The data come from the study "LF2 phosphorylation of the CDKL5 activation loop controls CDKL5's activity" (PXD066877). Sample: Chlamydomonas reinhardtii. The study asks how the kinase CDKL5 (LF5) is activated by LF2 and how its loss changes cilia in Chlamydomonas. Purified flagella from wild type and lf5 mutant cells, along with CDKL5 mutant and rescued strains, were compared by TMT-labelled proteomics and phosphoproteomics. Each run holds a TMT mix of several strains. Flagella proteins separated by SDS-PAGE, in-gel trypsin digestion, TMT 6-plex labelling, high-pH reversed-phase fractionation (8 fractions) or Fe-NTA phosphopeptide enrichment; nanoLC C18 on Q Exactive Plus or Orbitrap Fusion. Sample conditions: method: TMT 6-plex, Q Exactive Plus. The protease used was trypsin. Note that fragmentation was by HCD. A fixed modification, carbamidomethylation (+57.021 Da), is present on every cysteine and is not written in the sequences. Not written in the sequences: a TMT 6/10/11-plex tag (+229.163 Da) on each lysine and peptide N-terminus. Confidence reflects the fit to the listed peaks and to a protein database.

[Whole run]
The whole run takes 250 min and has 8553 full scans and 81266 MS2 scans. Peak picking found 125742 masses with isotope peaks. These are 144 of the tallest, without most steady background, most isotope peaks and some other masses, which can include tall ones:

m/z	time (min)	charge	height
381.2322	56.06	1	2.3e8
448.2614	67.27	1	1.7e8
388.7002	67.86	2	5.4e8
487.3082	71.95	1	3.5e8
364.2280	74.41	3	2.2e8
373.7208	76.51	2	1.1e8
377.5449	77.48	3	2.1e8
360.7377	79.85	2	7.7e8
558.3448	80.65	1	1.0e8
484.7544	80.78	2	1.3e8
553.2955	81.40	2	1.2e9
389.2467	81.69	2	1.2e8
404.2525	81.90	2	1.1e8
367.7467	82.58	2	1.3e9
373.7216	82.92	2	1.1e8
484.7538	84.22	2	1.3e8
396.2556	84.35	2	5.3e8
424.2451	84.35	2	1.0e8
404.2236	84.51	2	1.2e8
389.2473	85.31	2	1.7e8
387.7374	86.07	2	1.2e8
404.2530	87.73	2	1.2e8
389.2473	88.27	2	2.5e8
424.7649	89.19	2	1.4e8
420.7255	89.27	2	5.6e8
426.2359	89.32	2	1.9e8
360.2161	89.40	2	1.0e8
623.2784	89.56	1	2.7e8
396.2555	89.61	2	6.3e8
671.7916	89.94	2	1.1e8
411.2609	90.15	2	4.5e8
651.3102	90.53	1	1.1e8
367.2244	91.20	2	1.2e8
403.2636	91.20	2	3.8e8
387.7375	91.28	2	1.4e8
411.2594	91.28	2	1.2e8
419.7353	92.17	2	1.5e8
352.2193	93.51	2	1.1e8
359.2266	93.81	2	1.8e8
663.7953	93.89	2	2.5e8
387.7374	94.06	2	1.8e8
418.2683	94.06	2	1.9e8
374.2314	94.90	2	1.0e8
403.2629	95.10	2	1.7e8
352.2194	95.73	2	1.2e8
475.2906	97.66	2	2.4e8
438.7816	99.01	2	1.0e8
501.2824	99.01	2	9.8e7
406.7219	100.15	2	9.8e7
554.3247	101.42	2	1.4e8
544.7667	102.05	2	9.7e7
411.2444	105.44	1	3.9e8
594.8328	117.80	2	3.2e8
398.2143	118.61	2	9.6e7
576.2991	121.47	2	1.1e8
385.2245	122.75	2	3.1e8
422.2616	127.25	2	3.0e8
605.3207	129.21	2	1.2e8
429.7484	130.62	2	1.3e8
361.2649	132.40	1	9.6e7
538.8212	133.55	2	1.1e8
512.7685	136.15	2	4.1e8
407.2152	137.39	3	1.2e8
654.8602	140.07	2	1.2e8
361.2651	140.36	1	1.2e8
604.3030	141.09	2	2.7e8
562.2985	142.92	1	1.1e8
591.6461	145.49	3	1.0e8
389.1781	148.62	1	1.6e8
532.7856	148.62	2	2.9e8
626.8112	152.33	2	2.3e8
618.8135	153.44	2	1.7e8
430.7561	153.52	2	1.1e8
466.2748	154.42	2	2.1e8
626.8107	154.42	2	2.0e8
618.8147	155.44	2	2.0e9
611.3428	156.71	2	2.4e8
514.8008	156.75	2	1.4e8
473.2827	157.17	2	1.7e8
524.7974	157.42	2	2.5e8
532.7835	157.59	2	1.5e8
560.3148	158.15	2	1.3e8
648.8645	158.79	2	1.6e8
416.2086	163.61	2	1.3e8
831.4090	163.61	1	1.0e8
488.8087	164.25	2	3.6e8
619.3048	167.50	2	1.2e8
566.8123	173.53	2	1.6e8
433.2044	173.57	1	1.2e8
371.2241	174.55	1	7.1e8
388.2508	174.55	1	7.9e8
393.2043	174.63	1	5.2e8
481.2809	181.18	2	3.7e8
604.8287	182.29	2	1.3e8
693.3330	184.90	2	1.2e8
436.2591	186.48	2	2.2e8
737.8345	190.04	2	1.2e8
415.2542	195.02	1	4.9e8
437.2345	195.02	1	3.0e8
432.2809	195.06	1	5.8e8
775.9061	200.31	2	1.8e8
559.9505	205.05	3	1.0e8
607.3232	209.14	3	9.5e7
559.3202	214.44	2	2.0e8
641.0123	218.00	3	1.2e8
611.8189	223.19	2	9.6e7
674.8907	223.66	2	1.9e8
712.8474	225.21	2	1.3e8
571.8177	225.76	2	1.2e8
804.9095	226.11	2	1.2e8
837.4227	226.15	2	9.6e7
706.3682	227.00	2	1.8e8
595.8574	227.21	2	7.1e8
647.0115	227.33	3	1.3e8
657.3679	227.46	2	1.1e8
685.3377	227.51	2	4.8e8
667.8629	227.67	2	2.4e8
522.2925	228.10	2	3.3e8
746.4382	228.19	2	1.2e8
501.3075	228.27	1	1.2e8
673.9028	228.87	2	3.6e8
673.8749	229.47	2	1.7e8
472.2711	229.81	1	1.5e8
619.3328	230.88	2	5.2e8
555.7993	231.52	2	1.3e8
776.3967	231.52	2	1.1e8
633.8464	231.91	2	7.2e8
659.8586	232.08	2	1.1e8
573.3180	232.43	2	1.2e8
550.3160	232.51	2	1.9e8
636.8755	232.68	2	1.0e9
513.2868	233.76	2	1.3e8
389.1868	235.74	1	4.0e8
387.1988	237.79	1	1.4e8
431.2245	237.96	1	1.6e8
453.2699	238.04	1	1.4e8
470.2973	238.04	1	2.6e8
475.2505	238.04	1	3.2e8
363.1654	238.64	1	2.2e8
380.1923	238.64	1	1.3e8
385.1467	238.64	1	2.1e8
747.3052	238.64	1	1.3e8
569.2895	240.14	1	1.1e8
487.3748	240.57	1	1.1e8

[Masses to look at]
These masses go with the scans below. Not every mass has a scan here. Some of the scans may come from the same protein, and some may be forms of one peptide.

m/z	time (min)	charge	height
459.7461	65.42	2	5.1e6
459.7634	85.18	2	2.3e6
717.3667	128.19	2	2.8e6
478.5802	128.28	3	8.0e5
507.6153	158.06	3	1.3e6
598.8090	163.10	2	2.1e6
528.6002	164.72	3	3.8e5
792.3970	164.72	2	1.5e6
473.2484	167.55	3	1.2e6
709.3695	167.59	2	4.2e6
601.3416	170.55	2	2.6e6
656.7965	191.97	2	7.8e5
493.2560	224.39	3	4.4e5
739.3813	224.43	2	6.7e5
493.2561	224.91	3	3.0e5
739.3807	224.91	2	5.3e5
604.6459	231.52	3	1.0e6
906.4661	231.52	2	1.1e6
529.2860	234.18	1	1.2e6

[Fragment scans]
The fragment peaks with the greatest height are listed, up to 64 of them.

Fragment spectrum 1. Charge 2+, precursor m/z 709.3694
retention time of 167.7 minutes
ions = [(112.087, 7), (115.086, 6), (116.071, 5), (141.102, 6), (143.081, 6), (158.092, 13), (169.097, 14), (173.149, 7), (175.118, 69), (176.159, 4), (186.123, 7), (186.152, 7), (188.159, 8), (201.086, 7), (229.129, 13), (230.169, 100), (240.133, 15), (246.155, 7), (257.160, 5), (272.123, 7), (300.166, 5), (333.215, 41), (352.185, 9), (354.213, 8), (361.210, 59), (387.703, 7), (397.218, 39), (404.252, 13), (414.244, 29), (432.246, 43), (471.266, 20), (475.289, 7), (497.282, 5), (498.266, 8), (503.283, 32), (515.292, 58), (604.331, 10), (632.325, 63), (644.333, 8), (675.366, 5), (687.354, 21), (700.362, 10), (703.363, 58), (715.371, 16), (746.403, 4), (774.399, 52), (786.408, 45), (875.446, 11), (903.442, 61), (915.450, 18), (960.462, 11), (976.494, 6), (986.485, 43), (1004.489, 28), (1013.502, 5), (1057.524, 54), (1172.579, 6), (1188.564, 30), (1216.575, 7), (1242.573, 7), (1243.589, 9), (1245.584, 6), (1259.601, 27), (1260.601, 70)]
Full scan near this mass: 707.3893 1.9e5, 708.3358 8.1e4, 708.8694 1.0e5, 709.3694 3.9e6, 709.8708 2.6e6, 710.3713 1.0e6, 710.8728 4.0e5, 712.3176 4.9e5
Suggested sequence: MAAEAAETPAAR, high, 99%
Annotated peaks: R-NH3 immonium 112.087, internal AA-CO 115.086, internal PA-CO 141.102, internal AA 143.081, y1-NH3 158.092, internal PA 169.097, y1 175.118, internal AE 201.086, y2-NH3 229.129, whole tag 230.169, internal PAA 240.133, y2 246.155, internal AAE 272.123, y3-NH3 300.166, a1 333.215, b1 361.210, y4-NH3 397.218, a2 404.252, y4 414.244, b2 432.246, a3 475.289, y5-H2O 497.282, y5-NH3 498.266, b3 503.283, y5 515.292, a4 604.331, b4 632.325, y6 644.333, a5 675.366, parent-H2O^2+ 700.362, b5 703.363, y7 715.371, a6 746.403, b6 774.399, y8 786.408, a7 875.446, b7 903.442, y9 915.450, a8 976.494, y10 986.485, b8 1004.489, y11 1057.524, b10 1172.579

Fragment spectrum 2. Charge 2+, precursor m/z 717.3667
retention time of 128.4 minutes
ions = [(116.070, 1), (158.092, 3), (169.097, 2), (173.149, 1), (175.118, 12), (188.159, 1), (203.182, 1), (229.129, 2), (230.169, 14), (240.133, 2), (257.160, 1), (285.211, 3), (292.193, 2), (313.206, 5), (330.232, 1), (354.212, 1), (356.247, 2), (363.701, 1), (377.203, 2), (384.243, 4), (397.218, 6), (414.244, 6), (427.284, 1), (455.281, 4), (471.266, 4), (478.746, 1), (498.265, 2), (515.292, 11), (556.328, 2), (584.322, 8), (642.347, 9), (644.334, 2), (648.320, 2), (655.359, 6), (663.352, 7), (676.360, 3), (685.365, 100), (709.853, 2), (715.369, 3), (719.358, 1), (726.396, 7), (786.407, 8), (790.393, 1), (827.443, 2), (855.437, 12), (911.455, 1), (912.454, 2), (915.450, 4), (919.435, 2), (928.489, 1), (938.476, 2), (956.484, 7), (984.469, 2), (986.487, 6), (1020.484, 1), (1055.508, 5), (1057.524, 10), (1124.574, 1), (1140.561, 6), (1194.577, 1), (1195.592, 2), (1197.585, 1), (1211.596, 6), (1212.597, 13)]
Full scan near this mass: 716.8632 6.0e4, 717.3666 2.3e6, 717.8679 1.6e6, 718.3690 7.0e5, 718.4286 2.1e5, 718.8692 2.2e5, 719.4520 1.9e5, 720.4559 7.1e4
Relative to scan 1, this peptide measures about 15.99 Da heavier. Recurring here: that scan's y4, y5, y6, y7, y8, y9, y10 and y11. Shifted by that mass: that scan's b1 to 377.203, b4 to 648.320, b5 to 719.358, b6 to 790.393, b7 to 919.435.
Suggested sequence: M[Oxidation]AAEAAETPAAR, high, 99%
Annotated peaks: y1-NH3 158.092, y1 175.118, y2-NH3 229.129, whole tag 230.169, internal PAA 240.133, b1 377.203, b2-CH4SO 384.243, y4-NH3 397.218, y4 414.244, b3-CH4SO 455.281, y5-NH3 498.265, y5 515.292, b4-CH4SO 584.322, y6 644.334, b4 648.320, b5-CH4SO 655.359, parent-CH4SO^2+ 685.365, y7 715.369, b5 719.358, b6-CH4SO 726.396, y8 786.407, b6 790.393, b7-CH4SO 855.437, y9 915.450, b7 919.435, b8-CH4SO 956.484, y10 986.487, b8 1020.484, y11 1057.524, b10-CH4SO 1124.574

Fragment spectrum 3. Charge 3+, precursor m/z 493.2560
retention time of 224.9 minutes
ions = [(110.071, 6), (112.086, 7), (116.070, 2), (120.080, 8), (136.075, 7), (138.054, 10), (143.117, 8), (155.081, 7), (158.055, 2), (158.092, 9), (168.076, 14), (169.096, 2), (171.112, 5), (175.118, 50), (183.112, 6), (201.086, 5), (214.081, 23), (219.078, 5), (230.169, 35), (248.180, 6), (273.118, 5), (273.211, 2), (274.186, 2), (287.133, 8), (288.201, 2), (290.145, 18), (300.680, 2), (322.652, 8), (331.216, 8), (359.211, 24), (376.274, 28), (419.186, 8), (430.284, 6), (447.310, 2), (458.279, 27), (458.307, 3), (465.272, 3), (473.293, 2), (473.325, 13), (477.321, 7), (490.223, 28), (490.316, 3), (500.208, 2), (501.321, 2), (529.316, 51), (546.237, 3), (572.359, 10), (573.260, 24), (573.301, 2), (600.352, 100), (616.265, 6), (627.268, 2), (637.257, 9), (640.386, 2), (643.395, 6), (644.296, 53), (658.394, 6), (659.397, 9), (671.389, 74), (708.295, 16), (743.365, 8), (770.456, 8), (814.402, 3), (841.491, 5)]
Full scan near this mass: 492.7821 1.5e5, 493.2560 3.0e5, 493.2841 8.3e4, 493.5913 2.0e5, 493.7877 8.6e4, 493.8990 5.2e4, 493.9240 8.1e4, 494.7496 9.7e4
Suggested sequence: EVAAAVAM[Oxidation]AEDR, high, 99%
Annotated peaks: R-NH3 immonium 112.086, internal VA-CO 143.117, y1-NH3 158.092, internal VA 171.112, y1 175.118, internal AE 201.086, internal AM[Oxidation] 219.078, whole tag 230.169, y2-NH3 273.118, y2 290.145, a1 331.216, b1 359.211, y3 419.186, a2 430.284, b2 458.279, y4 490.223, a3 501.321, b3 529.316, a4 572.359, y5-CH4SO 573.260, b4 600.352, y5 637.257, a5 643.395, y6-CH4SO 644.296, b5 671.389, y6 708.295, y7-CH4SO 743.365, b6 770.456, y8-CH4SO 814.402, b7 841.491

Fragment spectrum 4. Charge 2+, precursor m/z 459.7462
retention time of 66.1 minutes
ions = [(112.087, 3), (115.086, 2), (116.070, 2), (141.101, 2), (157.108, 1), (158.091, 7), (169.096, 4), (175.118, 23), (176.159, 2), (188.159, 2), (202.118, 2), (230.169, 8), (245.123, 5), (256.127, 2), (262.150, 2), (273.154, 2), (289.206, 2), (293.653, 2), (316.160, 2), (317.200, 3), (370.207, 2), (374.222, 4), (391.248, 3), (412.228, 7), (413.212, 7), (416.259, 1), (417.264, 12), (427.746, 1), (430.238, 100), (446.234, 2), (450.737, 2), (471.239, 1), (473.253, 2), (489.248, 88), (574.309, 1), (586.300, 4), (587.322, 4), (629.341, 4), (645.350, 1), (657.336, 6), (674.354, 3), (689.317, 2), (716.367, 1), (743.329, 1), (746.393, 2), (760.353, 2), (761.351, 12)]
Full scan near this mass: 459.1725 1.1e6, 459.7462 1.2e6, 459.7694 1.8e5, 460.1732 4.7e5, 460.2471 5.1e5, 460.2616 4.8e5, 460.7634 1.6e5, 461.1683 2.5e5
Suggested sequence: SGDPASR, high, 99%
Annotated peaks: R-NH3 immonium 112.087, internal PA-CO 141.101, y1-H2O 157.108, y1-NH3 158.091, internal PA 169.096, y1 175.118, whole tag 230.169, y2-NH3 245.123, internal PAS 256.127, y2 262.150, a1 289.206, y3-NH3 316.160, b1 317.200, b2 374.222, y4-H2O 412.228, y4-NH3 413.212, y4 430.238, parent-H2O^2+ 450.737, b3-H2O 471.239, b3 489.248, b4 586.300, a5 629.341, b5 657.336

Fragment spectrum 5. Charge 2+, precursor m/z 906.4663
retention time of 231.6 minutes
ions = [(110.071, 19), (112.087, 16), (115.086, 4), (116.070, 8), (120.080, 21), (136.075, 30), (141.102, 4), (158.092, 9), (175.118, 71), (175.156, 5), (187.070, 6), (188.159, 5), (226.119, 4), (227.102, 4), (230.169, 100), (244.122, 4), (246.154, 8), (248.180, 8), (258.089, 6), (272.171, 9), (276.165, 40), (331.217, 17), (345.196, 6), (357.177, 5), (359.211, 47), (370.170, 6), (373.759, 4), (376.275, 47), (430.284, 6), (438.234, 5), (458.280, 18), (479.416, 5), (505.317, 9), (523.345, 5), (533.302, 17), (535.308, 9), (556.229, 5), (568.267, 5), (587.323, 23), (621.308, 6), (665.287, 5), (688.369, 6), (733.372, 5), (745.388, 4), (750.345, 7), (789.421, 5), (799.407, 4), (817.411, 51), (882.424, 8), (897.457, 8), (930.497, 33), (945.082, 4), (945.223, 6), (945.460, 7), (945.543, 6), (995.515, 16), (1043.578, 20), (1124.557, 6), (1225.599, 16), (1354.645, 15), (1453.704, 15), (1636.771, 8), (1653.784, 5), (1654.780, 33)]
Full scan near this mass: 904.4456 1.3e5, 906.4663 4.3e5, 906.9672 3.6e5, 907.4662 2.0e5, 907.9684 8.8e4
Suggested sequence: EVETELLSNYETR, high, 99%
Annotated peaks: R-NH3 immonium 112.087, Y immonium 136.075, y1-NH3 158.092, y1 175.118, whole tag 230.169, y2 276.165, a1 331.217, b1 359.211, a2 430.284, b2 458.280, y4 568.267, b3 587.323, y5-NH3 665.287, b4 688.369, a5 789.421, b5-H2O 799.407, b5 817.411, y7 882.424, parent-H2O^2+ 897.457, b6 930.497, y8 995.515, b7 1043.578, y9 1124.557, y10 1225.599, y11 1354.645, y12 1453.704

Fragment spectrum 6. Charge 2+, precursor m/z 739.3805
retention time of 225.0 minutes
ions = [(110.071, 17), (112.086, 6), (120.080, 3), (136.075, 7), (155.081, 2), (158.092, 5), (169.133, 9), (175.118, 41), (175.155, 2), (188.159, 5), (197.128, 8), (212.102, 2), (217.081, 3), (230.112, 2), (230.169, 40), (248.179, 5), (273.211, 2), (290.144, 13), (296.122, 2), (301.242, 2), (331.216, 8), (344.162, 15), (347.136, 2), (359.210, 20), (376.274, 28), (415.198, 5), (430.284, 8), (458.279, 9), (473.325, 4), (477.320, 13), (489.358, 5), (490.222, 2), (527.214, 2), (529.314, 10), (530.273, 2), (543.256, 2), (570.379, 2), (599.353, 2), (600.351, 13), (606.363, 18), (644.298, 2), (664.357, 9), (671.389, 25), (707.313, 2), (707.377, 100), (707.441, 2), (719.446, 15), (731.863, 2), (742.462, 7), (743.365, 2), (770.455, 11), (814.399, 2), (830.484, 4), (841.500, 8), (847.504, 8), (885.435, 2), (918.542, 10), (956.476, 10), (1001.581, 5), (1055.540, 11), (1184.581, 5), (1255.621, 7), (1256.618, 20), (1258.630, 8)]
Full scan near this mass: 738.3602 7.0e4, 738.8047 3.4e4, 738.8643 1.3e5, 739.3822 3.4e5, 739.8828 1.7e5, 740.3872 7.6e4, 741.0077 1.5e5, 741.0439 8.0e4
Same neutral mass as scan 3, in a different charge state and at about the same time. Recurring here: scan 3's b3, b4, b5, b6, b7, y1, y2 and y4.
Suggested sequence: EVAAAVAM[Oxidation]AEDR, high, 99%
Annotated peaks: R-NH3 immonium 112.086, y1-NH3 158.092, y1 175.118, whole tag 230.169, y2 290.144, a1 331.216, b1 359.210, a2 430.284, b2 458.279, y4 490.222, b3 529.314, b4 600.351, y6-CH4SO 644.298, b5 671.389, parent-CH4SO^2+ 707.377, a6 742.462, y7-CH4SO 743.365, b6 770.455, y8-CH4SO 814.399, b7 841.500, y9-CH4SO 885.435, y10-CH4SO 956.476, y11-CH4SO 1055.540

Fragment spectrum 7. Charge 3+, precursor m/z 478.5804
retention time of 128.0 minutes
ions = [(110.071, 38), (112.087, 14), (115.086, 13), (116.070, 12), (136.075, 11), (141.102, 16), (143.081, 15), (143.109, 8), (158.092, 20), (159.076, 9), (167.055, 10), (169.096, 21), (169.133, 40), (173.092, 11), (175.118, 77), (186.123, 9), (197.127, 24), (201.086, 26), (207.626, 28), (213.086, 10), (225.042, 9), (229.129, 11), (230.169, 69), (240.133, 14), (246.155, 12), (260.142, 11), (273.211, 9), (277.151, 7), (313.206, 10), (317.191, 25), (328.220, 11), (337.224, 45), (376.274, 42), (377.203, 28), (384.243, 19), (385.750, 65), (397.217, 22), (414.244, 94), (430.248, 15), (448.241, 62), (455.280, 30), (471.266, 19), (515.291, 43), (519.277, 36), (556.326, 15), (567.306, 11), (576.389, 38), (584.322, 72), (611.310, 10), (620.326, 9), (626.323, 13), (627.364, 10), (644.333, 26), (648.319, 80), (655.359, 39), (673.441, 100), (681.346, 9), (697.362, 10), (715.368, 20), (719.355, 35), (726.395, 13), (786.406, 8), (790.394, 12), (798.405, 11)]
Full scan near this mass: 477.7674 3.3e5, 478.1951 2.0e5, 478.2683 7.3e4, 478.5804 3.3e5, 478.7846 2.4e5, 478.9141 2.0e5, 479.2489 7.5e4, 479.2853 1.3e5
Same neutral mass as scan 2, at another charge and at about the same time. Shared peaks include that scan's b5, b6, y1, y4, y5, y6, y7 and y8.
Suggested sequence: M[Oxidation]AAEAAETPAAR, high, 99%
Annotated peaks: R-NH3 immonium 112.087, y1-NH3 158.092, y1 175.118, y4^2+ 207.626, y2-NH3 229.129, whole tag 230.169, internal PAA 240.133, y2 246.155, y3 317.191, b1 377.203, b2-CH4SO 384.243, y4-NH3 397.217, y4 414.244, b2 448.241, b3-CH4SO 455.280, y5 515.291, b3 519.277, b4-CH4SO 584.322, a4 620.326, y6-H2O 626.323, y6 644.333, b4 648.319, b5-CH4SO 655.359, y7-H2O 697.362, y7 715.368, b5 719.355, b6-CH4SO 726.395, y8 786.406, b6 790.394

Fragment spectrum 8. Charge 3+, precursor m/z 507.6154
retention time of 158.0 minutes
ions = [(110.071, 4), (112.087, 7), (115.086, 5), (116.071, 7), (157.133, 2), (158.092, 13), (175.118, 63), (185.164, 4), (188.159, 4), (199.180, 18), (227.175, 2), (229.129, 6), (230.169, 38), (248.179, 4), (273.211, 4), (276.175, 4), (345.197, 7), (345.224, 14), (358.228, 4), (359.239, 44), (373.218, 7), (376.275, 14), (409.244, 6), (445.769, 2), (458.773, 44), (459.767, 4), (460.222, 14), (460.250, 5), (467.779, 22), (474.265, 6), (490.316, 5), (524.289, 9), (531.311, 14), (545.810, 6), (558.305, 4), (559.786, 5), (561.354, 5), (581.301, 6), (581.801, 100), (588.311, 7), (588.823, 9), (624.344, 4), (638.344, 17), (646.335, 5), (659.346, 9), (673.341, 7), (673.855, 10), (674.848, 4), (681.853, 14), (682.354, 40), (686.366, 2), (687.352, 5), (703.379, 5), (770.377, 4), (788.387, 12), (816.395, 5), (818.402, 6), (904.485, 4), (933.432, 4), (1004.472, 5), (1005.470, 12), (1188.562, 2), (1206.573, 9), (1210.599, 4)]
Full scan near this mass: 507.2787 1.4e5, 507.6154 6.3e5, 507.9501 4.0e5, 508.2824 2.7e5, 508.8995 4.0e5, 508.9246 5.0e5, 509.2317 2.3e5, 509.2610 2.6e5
Suggested sequence: DDKTEDLAR, high, 99%
Annotated peaks: R-NH3 immonium 112.087, y1-NH3 158.092, y1 175.118, y2-NH3 229.129, whole tag 230.169, b1 345.197, y3 359.239, b3^2+ 409.244, b4^2+ 459.767, b2 460.222, y4 474.265, b5^2+ 524.289, y7^2+ 531.311, b6^2+ 581.801, y8^2+ 588.823, b7^2+ 638.344, internal DKTE 703.379
Apparently also in the isolation window: QAEEEAAANK/3 at m/z 506.94, with y1 376.275, y2 490.316, b3 558.305, y3 561.354, b4 687.352, b5 816.395

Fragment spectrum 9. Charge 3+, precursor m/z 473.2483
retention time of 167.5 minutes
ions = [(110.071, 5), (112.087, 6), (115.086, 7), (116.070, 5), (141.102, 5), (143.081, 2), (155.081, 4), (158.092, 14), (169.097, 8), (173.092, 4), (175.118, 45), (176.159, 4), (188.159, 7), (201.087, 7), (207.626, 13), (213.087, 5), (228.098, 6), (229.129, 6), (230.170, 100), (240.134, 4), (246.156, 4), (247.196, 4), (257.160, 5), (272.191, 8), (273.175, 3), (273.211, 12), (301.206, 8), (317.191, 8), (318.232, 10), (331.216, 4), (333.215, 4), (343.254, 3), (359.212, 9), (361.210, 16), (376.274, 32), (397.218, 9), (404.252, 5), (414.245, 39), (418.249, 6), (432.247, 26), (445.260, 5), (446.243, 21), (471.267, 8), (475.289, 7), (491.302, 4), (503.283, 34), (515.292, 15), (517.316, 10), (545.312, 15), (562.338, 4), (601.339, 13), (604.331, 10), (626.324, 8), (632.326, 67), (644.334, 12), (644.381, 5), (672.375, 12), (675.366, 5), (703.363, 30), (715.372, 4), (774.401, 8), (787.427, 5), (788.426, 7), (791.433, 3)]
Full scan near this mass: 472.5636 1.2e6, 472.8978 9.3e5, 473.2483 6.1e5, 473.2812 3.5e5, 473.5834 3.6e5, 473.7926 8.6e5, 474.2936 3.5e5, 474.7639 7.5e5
Same neutral mass as scan 1, at another charge and at about the same time. The peaks in common include scan 1's b5, b6, y1, y2, y4, y5, y6 and y7.
Suggested sequence: MAAEAAETPAAR, high, 99%
Annotated peaks: R-NH3 immonium 112.087, internal AA-CO 115.086, internal PA-CO 141.102, internal AA 143.081, y1-NH3 158.092, internal PA 169.097, internal AE-CO 173.092, y1 175.118, internal AE 201.087, y4^2+ 207.626, y2-NH3 229.129, whole tag 230.170, internal PAA 240.134, y2 246.156, y3 317.191, a1 333.215, b1 361.210, y4-NH3 397.218, a2 404.252, y4 414.245, b2 432.247, a3 475.289, b3 503.283, y5 515.292, a4 604.331, y6-H2O 626.324, b4 632.326, y6 644.334, a5 675.366, b5 703.363, y7 715.372, b6 774.401

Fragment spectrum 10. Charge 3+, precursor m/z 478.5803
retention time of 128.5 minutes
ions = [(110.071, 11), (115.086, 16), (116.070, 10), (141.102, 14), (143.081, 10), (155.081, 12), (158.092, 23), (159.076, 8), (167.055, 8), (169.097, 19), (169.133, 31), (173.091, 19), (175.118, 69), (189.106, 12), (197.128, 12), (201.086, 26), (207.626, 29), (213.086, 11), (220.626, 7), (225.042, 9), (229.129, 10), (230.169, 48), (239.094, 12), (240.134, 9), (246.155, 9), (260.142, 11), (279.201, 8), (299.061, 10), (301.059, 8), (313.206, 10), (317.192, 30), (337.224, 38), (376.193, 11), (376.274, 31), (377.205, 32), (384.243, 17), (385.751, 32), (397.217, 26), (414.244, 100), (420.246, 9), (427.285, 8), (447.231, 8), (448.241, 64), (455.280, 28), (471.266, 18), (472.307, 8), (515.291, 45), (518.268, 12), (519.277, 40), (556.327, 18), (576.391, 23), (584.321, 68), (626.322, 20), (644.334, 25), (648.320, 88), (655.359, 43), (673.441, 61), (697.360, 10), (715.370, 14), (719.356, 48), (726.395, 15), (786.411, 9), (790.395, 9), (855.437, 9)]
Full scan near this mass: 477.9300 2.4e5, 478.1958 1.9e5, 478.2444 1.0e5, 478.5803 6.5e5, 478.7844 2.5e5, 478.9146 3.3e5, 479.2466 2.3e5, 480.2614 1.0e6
The same neutral mass as scan 2, in a different charge state and at about the same time. The peaks in common include that scan's b5, b6, y1, y4, y5, y6, y7 and y8.
Suggested sequence: M[Oxidation]AAEAAETPAAR, high, 99%
Annotated peaks: internal AA-CO 115.086, internal PA-CO 141.102, internal AA 143.081, y1-NH3 158.092, internal PA 169.097, internal AE-CO 173.091, y1 175.118, internal AE 201.086, y4^2+ 207.626, y2-NH3 229.129, whole tag 230.169, internal PAA 240.134, y2 246.155, y3 317.192, b1 377.205, b2-CH4SO 384.243, y4-NH3 397.217, y4 414.244, a2 420.246, b2 448.241, b3-CH4SO 455.280, y5 515.291, b3 519.277, b4-CH4SO 584.321, y6-H2O 626.322, y6 644.334, b4 648.320, b5-CH4SO 655.359, y7-H2O 697.360, y7 715.370, b5 719.356, b6-CH4SO 726.395, y8 786.411, b6 790.395, b7-CH4SO 855.437

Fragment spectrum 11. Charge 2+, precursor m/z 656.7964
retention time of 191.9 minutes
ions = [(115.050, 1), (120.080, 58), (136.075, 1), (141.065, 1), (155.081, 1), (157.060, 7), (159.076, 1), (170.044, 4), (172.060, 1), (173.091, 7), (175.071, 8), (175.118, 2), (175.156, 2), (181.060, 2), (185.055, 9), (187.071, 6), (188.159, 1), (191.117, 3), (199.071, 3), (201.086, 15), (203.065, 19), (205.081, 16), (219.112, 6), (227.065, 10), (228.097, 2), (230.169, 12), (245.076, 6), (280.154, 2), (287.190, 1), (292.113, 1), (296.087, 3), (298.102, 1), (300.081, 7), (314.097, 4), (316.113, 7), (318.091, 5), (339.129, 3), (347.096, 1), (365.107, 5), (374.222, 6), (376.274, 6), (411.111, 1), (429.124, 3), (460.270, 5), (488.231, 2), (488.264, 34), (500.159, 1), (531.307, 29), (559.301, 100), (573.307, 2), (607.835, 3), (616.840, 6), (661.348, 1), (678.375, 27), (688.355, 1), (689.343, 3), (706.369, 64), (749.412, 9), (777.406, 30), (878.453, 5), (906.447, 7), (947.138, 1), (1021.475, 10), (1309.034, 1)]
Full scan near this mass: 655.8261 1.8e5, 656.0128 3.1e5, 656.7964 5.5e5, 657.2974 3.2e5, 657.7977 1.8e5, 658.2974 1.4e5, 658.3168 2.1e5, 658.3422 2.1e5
Suggested sequence: GSNAFAEDSDA, high, 99%
Annotated peaks: F immonium 120.080, internal AE-CO 173.091, internal DS-CO 175.071, internal DS-H2O 185.055, y2-H2O 187.071, internal AF-CO 191.117, internal AE 201.086, internal DS 203.065, y2 205.081, internal AF 219.112, internal ED-H2O 227.065, whole tag 230.169, internal ED 245.076, b1 287.190, y3 292.113, internal AED-H2O 298.102, internal DSD-H2O 300.081, internal AED 316.113, internal DSD 318.091, b2 374.222, a3 460.270, b3 488.264, a4 531.307, b4 559.301, a5 678.375, b5-H2O 688.355, b5-NH3 689.343, b5 706.369, a6 749.412, b6 777.406, a7 878.453, b7 906.447, b8 1021.475

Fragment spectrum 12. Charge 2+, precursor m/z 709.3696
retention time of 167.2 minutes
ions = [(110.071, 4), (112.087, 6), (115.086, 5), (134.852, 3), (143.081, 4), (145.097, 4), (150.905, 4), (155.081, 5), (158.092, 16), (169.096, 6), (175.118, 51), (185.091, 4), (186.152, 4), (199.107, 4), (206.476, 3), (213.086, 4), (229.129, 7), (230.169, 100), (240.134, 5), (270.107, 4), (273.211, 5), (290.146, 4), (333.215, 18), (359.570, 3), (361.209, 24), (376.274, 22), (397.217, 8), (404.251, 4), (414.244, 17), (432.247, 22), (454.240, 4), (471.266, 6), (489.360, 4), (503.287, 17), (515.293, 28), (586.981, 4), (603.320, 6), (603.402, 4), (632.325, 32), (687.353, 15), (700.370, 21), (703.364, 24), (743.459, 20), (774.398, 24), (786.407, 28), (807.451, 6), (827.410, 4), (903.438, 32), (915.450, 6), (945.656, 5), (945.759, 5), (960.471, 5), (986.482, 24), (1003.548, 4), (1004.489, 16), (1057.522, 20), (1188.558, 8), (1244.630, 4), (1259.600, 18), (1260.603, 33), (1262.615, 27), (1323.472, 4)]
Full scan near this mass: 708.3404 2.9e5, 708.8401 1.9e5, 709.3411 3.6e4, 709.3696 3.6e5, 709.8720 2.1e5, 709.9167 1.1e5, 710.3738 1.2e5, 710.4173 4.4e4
Same precursor as scan 1. Shared peaks include that scan's b8, y1, y4, y5, y8, y9, y10 and y11.
Suggested sequence: MAAEAAETPAAR, high, 99%
Annotated peaks: R-NH3 immonium 112.087, internal AA-CO 115.086, internal AA 143.081, y1-NH3 158.092, internal PA 169.096, y1 175.118, internal TP 199.107, y2-NH3 229.129, whole tag 230.169, internal PAA 240.134, a1 333.215, b1 361.209, y4-NH3 397.217, a2 404.251, y4 414.244, b2 432.247, b3 503.287, y5 515.293, b4 632.325, b5 703.364, b6 774.398, y8 786.407, b7 903.438, y9 915.450, y10 986.482, b8 1004.489, y11 1057.522

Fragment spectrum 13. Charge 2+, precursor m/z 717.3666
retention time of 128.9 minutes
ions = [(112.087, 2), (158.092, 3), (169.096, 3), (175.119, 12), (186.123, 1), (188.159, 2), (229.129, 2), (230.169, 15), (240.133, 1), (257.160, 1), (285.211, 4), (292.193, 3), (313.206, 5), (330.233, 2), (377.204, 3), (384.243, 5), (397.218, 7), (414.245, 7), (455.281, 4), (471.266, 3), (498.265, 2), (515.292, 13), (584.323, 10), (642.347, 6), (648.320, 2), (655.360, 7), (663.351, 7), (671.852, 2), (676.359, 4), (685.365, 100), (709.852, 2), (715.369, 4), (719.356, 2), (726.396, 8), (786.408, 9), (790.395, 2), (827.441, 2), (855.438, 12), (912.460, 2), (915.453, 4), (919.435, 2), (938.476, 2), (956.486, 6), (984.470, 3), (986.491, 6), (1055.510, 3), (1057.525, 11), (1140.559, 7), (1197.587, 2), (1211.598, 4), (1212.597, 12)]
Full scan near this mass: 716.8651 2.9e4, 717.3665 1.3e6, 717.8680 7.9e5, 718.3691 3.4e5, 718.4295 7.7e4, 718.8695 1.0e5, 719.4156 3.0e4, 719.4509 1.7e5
Same precursor as scan 2. The peaks in common include that scan's y1, y4, y5, y7, y8, y9, y10 and y11.
Suggested sequence: M[Oxidation]AAEAAETPAAR, high, 99%
Annotated peaks: R-NH3 immonium 112.087, y1-NH3 158.092, y1 175.119, y2-NH3 229.129, whole tag 230.169, internal PAA 240.133, b1 377.204, b2-CH4SO 384.243, y4-NH3 397.218, y4 414.245, b3-CH4SO 455.281, y5-NH3 498.265, y5 515.292, b4-CH4SO 584.323, b4 648.320, b5-CH4SO 655.360, parent-CH4SO^2+ 685.365, y7 715.369, b5 719.356, b6-CH4SO 726.396, y8 786.408, b6 790.395, b7-CH4SO 855.438, y9 915.453, b7 919.435, b8-CH4SO 956.486, y10 986.491, y11 1057.525

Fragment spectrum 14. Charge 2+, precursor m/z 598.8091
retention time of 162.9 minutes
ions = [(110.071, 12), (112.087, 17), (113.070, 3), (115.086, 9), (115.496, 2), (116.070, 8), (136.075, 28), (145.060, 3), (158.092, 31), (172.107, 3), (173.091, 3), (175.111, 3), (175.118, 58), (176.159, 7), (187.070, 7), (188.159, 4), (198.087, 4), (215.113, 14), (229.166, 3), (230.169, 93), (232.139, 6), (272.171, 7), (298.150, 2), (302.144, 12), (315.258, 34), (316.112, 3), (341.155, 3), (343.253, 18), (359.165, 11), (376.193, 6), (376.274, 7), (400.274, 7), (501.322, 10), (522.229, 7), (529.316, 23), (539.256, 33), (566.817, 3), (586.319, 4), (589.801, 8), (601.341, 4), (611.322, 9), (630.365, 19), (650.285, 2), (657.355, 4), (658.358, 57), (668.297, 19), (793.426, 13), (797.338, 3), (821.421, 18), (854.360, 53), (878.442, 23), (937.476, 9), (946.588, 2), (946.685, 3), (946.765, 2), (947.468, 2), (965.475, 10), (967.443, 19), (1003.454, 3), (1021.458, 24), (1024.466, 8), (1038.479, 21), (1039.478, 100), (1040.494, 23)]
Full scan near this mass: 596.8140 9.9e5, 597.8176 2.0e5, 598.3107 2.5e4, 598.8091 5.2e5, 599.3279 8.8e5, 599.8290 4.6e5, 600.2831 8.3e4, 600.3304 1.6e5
Suggested sequence: IGEEYGSGR, high, 99%
Annotated peaks: R-NH3 immonium 112.087, Y immonium 136.075, internal GS 145.060, y1-NH3 158.092, y1 175.118, internal GE 187.070, y2-NH3 215.113, whole tag 230.169, y2 232.139, y3-NH3 302.144, a1 315.258, internal GEE 316.112, b1 343.253, y4-NH3 359.165, y4 376.193, b2 400.274, a3 501.322, y5-NH3 522.229, b3 529.316, y5 539.256, parent-H2O^2+ 589.801, a4 630.365, y6-H2O 650.285, b4 658.358, y6 668.297, a5 793.426, y7 797.338, b5 821.421, y8 854.360, b6 878.442, a7 937.476, b7-H2O 947.468, b7 965.475

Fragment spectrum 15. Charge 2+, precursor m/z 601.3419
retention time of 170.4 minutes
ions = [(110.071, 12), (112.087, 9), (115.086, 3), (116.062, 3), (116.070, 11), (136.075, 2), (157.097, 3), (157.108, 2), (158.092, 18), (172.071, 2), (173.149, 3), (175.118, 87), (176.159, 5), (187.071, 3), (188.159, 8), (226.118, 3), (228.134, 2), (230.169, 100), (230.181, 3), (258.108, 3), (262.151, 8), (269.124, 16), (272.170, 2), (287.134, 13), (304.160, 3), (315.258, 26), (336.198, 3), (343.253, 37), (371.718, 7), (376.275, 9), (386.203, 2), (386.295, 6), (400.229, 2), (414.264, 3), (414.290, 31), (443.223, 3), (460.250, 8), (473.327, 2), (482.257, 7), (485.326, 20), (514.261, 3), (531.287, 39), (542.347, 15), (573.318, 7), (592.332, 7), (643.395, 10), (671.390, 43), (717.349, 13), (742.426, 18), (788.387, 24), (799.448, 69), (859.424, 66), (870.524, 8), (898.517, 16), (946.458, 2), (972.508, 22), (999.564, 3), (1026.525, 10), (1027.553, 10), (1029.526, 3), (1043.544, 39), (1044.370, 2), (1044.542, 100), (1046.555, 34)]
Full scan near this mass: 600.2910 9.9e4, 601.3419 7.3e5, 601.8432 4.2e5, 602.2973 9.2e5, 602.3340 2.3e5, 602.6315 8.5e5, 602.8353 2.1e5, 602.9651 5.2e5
Suggested sequence: LAAGEAGVER, high, 99%
Annotated peaks: R-NH3 immonium 112.087, internal GV 157.097, y1-H2O 157.108, y1-NH3 158.092, y1 175.118, internal GE 187.071, internal AGV 228.134, whole tag 230.169, internal AGE 258.108, y2-NH3 287.134, y2 304.160, a1 315.258, b1 343.253, y3-NH3 386.203, a2 386.295, b2 414.290, y4-NH3 443.223, y4 460.250, b3 485.326, y5-NH3 514.261, y5 531.287, b4 542.347, parent-H2O^2+ 592.332, a5 643.395, b5 671.390, y7 717.349, b6 742.426, y8 788.387, b7 799.448, y9 859.424, a8 870.524, b8 898.517, a9 999.564, b9 1027.553

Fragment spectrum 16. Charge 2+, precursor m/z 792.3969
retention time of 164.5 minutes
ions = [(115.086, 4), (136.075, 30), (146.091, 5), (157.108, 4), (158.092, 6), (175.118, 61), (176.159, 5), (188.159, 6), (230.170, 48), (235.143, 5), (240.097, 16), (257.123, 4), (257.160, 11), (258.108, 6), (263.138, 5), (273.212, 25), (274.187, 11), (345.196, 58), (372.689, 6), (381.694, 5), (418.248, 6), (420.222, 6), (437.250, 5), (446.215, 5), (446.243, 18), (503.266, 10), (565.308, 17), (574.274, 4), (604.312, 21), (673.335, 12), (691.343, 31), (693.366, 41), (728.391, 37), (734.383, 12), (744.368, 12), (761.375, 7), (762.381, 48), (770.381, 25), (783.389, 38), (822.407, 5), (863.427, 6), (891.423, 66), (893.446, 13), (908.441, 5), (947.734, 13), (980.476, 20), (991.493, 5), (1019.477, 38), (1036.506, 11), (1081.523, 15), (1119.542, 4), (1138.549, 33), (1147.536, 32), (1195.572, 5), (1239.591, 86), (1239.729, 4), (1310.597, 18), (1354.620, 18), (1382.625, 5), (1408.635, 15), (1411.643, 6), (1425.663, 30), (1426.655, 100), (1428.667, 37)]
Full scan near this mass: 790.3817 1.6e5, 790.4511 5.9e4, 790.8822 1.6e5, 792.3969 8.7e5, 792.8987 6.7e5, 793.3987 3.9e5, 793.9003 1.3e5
Suggested sequence: DTGTSAEQQYVR, high, 99%
Annotated peaks: Y immonium 136.075, y1-H2O 157.108, y1-NH3 158.092, y1 175.118, whole tag 230.170, internal YV-CO 235.143, internal EQ-H2O 240.097, internal QQ 257.123, y2-NH3 257.160, internal EQ 258.108, internal YV 263.138, y2 274.187, b1 345.196, a2 418.248, y3-NH3 420.222, y3 437.250, b2 446.243, b3 503.266, y4 565.308, b4 604.312, b5-H2O 673.335, b5 691.343, y5 693.366, a6 734.383, b6-H2O 744.368, b6 762.381, parent-H2O^2+ 783.389, y6 822.407, a7 863.427, b7 891.423, y7 893.446, y8 980.476, a8 991.493, b8 1019.477, y9 1081.523, a9 1119.542, y10 1138.549, b9 1147.536, y11 1239.591, b10 1310.597

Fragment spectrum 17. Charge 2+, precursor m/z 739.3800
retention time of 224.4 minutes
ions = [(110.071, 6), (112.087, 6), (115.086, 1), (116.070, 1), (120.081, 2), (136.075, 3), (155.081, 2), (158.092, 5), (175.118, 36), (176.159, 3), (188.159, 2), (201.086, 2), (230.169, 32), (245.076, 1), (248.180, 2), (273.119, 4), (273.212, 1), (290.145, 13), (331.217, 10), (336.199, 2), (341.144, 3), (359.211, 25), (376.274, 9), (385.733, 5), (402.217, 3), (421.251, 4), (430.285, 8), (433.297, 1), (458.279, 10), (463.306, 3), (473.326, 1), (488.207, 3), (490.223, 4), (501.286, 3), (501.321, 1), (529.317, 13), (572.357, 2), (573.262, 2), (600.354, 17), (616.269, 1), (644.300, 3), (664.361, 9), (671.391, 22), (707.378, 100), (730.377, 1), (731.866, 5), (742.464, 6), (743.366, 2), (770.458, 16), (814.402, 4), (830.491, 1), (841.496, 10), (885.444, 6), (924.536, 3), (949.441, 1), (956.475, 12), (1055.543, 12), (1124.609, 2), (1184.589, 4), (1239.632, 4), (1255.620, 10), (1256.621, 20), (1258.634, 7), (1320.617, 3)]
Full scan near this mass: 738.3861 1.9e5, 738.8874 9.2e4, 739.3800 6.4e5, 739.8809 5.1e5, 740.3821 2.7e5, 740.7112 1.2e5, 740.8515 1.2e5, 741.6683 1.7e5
The same neutral mass as scan 3, at another charge and at about the same time. The peaks in common include that scan's b3, b4, b5, b6, b7, y1, y2 and y4.
Suggested sequence: EVAAAVAM[Oxidation]AEDR, high, 99%
Annotated peaks: R-NH3 immonium 112.087, y1-NH3 158.092, y1 175.118, whole tag 230.169, y2-NH3 273.119, y2 290.145, a1 331.217, b1 359.211, a2 430.285, b2 458.279, y4 490.223, a3 501.321, b3 529.317, a4 572.357, y5-CH4SO 573.262, b4 600.354, y6-CH4SO 644.300, b5 671.391, parent-CH4SO^2+ 707.378, parent-H2O^2+ 730.377, a6 742.464, y7-CH4SO 743.366, b6 770.458, y8-CH4SO 814.402, b7 841.496, y9-CH4SO 885.444, b8-CH4SO 924.536, y9 949.441, y10-CH4SO 956.475, y11-CH4SO 1055.543, b10-CH4SO 1124.609, b11-CH4SO 1239.632

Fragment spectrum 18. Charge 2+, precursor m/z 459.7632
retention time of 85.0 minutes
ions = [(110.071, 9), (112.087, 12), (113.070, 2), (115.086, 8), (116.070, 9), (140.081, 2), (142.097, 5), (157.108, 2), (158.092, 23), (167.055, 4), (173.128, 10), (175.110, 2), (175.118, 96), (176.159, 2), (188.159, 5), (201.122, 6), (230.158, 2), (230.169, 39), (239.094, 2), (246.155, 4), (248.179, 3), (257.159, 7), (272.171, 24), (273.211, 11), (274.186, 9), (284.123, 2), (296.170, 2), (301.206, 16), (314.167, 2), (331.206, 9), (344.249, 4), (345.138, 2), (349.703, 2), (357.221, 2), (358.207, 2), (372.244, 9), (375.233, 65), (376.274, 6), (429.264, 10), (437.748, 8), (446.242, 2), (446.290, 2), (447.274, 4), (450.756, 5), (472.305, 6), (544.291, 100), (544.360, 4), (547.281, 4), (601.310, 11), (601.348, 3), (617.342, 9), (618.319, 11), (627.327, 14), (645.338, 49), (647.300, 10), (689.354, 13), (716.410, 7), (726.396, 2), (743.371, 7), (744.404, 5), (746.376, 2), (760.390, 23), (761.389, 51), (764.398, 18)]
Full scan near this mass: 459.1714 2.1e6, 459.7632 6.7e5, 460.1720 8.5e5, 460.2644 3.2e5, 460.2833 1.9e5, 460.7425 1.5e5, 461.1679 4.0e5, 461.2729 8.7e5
Suggested sequence: AAGDTVR, high, 99%
Annotated peaks: R-NH3 immonium 112.087, y1-H2O 157.108, y1-NH3 158.092, internal TV-CO 173.128, y1 175.118, internal TV 201.122, whole tag 230.169, y2-NH3 257.159, a1 273.211, y2 274.186, b1 301.206, a2 344.249, internal AGDT 345.138, y3-H2O 357.221, y3-NH3 358.207, b2 372.244, y3 375.233, b3 429.264, parent-H2O^2+ 450.756, b4 544.291, y5 547.281, a5 617.342, y6 618.319, b5-H2O 627.327, b5 645.338, a6 716.410, b6-H2O 726.396, b6 744.404

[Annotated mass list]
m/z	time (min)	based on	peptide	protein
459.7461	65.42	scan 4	SGDPASR	Uncharacterized protein (A8JCZ9)
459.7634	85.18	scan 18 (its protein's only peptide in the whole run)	AAGDTVR	Right handed beta helix domain-containing protein (A0A2K3D641) (rests on one peptide)
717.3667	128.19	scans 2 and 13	M[Oxidation]AAEAAETPAAR	Uncharacterized protein (A8JCZ9)
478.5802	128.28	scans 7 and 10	M[Oxidation]AAEAAETPAAR	Uncharacterized protein (A8JCZ9)
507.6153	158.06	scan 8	DDKTEDLAR	Cullin family profile domain-containing protein (A0A2K3CR94)
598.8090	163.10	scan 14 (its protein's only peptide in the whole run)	IGEEYGSGR	Tryptophan--tRNA ligase, cytoplasmic (A8J5U1) (rests on one peptide)
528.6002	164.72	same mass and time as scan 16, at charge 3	DTGTSAEQQYVR	Cullin family profile domain-containing protein (A0A2K3CR94)
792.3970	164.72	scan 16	DTGTSAEQQYVR	Cullin family profile domain-containing protein (A0A2K3CR94)
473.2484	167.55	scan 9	MAAEAAETPAAR	Uncharacterized protein (A8JCZ9)
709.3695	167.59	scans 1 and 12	MAAEAAETPAAR	Uncharacterized protein (A8JCZ9)
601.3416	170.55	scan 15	LAAGEAGVER	tRNA ligase phosphodiesterase domain-containing protein (A0A2K3DLH3)
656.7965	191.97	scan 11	GSNAFAEDSDA	Uncharacterized protein (A8JCZ9)
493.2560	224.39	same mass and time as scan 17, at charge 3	EVAAAVAM[Oxidation]AEDR	tRNA ligase phosphodiesterase domain-containing protein (A0A2K3DLH3)
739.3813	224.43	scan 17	EVAAAVAM[Oxidation]AEDR	tRNA ligase phosphodiesterase domain-containing protein (A0A2K3DLH3)
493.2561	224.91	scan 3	EVAAAVAM[Oxidation]AEDR	tRNA ligase phosphodiesterase domain-containing protein (A0A2K3DLH3)
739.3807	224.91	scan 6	EVAAAVAM[Oxidation]AEDR	tRNA ligase phosphodiesterase domain-containing protein (A0A2K3DLH3)
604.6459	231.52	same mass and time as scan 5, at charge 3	EVETELLSNYETR	Cullin family profile domain-containing protein (A0A2K3CR94)
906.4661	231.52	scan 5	EVETELLSNYETR	Cullin family profile domain-containing protein (A0A2K3CR94)
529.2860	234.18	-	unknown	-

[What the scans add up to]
- Scans 1, 2, 4, 7, 9, 10, 11, 12 and 13: 3 peptides of Uncharacterized protein (CHLRE_01g009800v5, A8JCZ9). These scans cover residues 267-273, 374-385 and 437-447 of its 447 residues.
- Scans 3, 6, 15 and 17: 2 peptides of tRNA ligase phosphodiesterase domain-containing protein (CHLRE_07g352800v5, A0A2K3DLH3). These scans cover residues 532-543 and 1347-1356 of its 1396 residues.
- Scans 5, 8 and 16: 3 peptides of Cullin family profile domain-containing protein (CHLRE_17g734400v5, A0A2K3CR94). These scans cover residues 251-263, 278-286 and 339-350 of its 747 residues.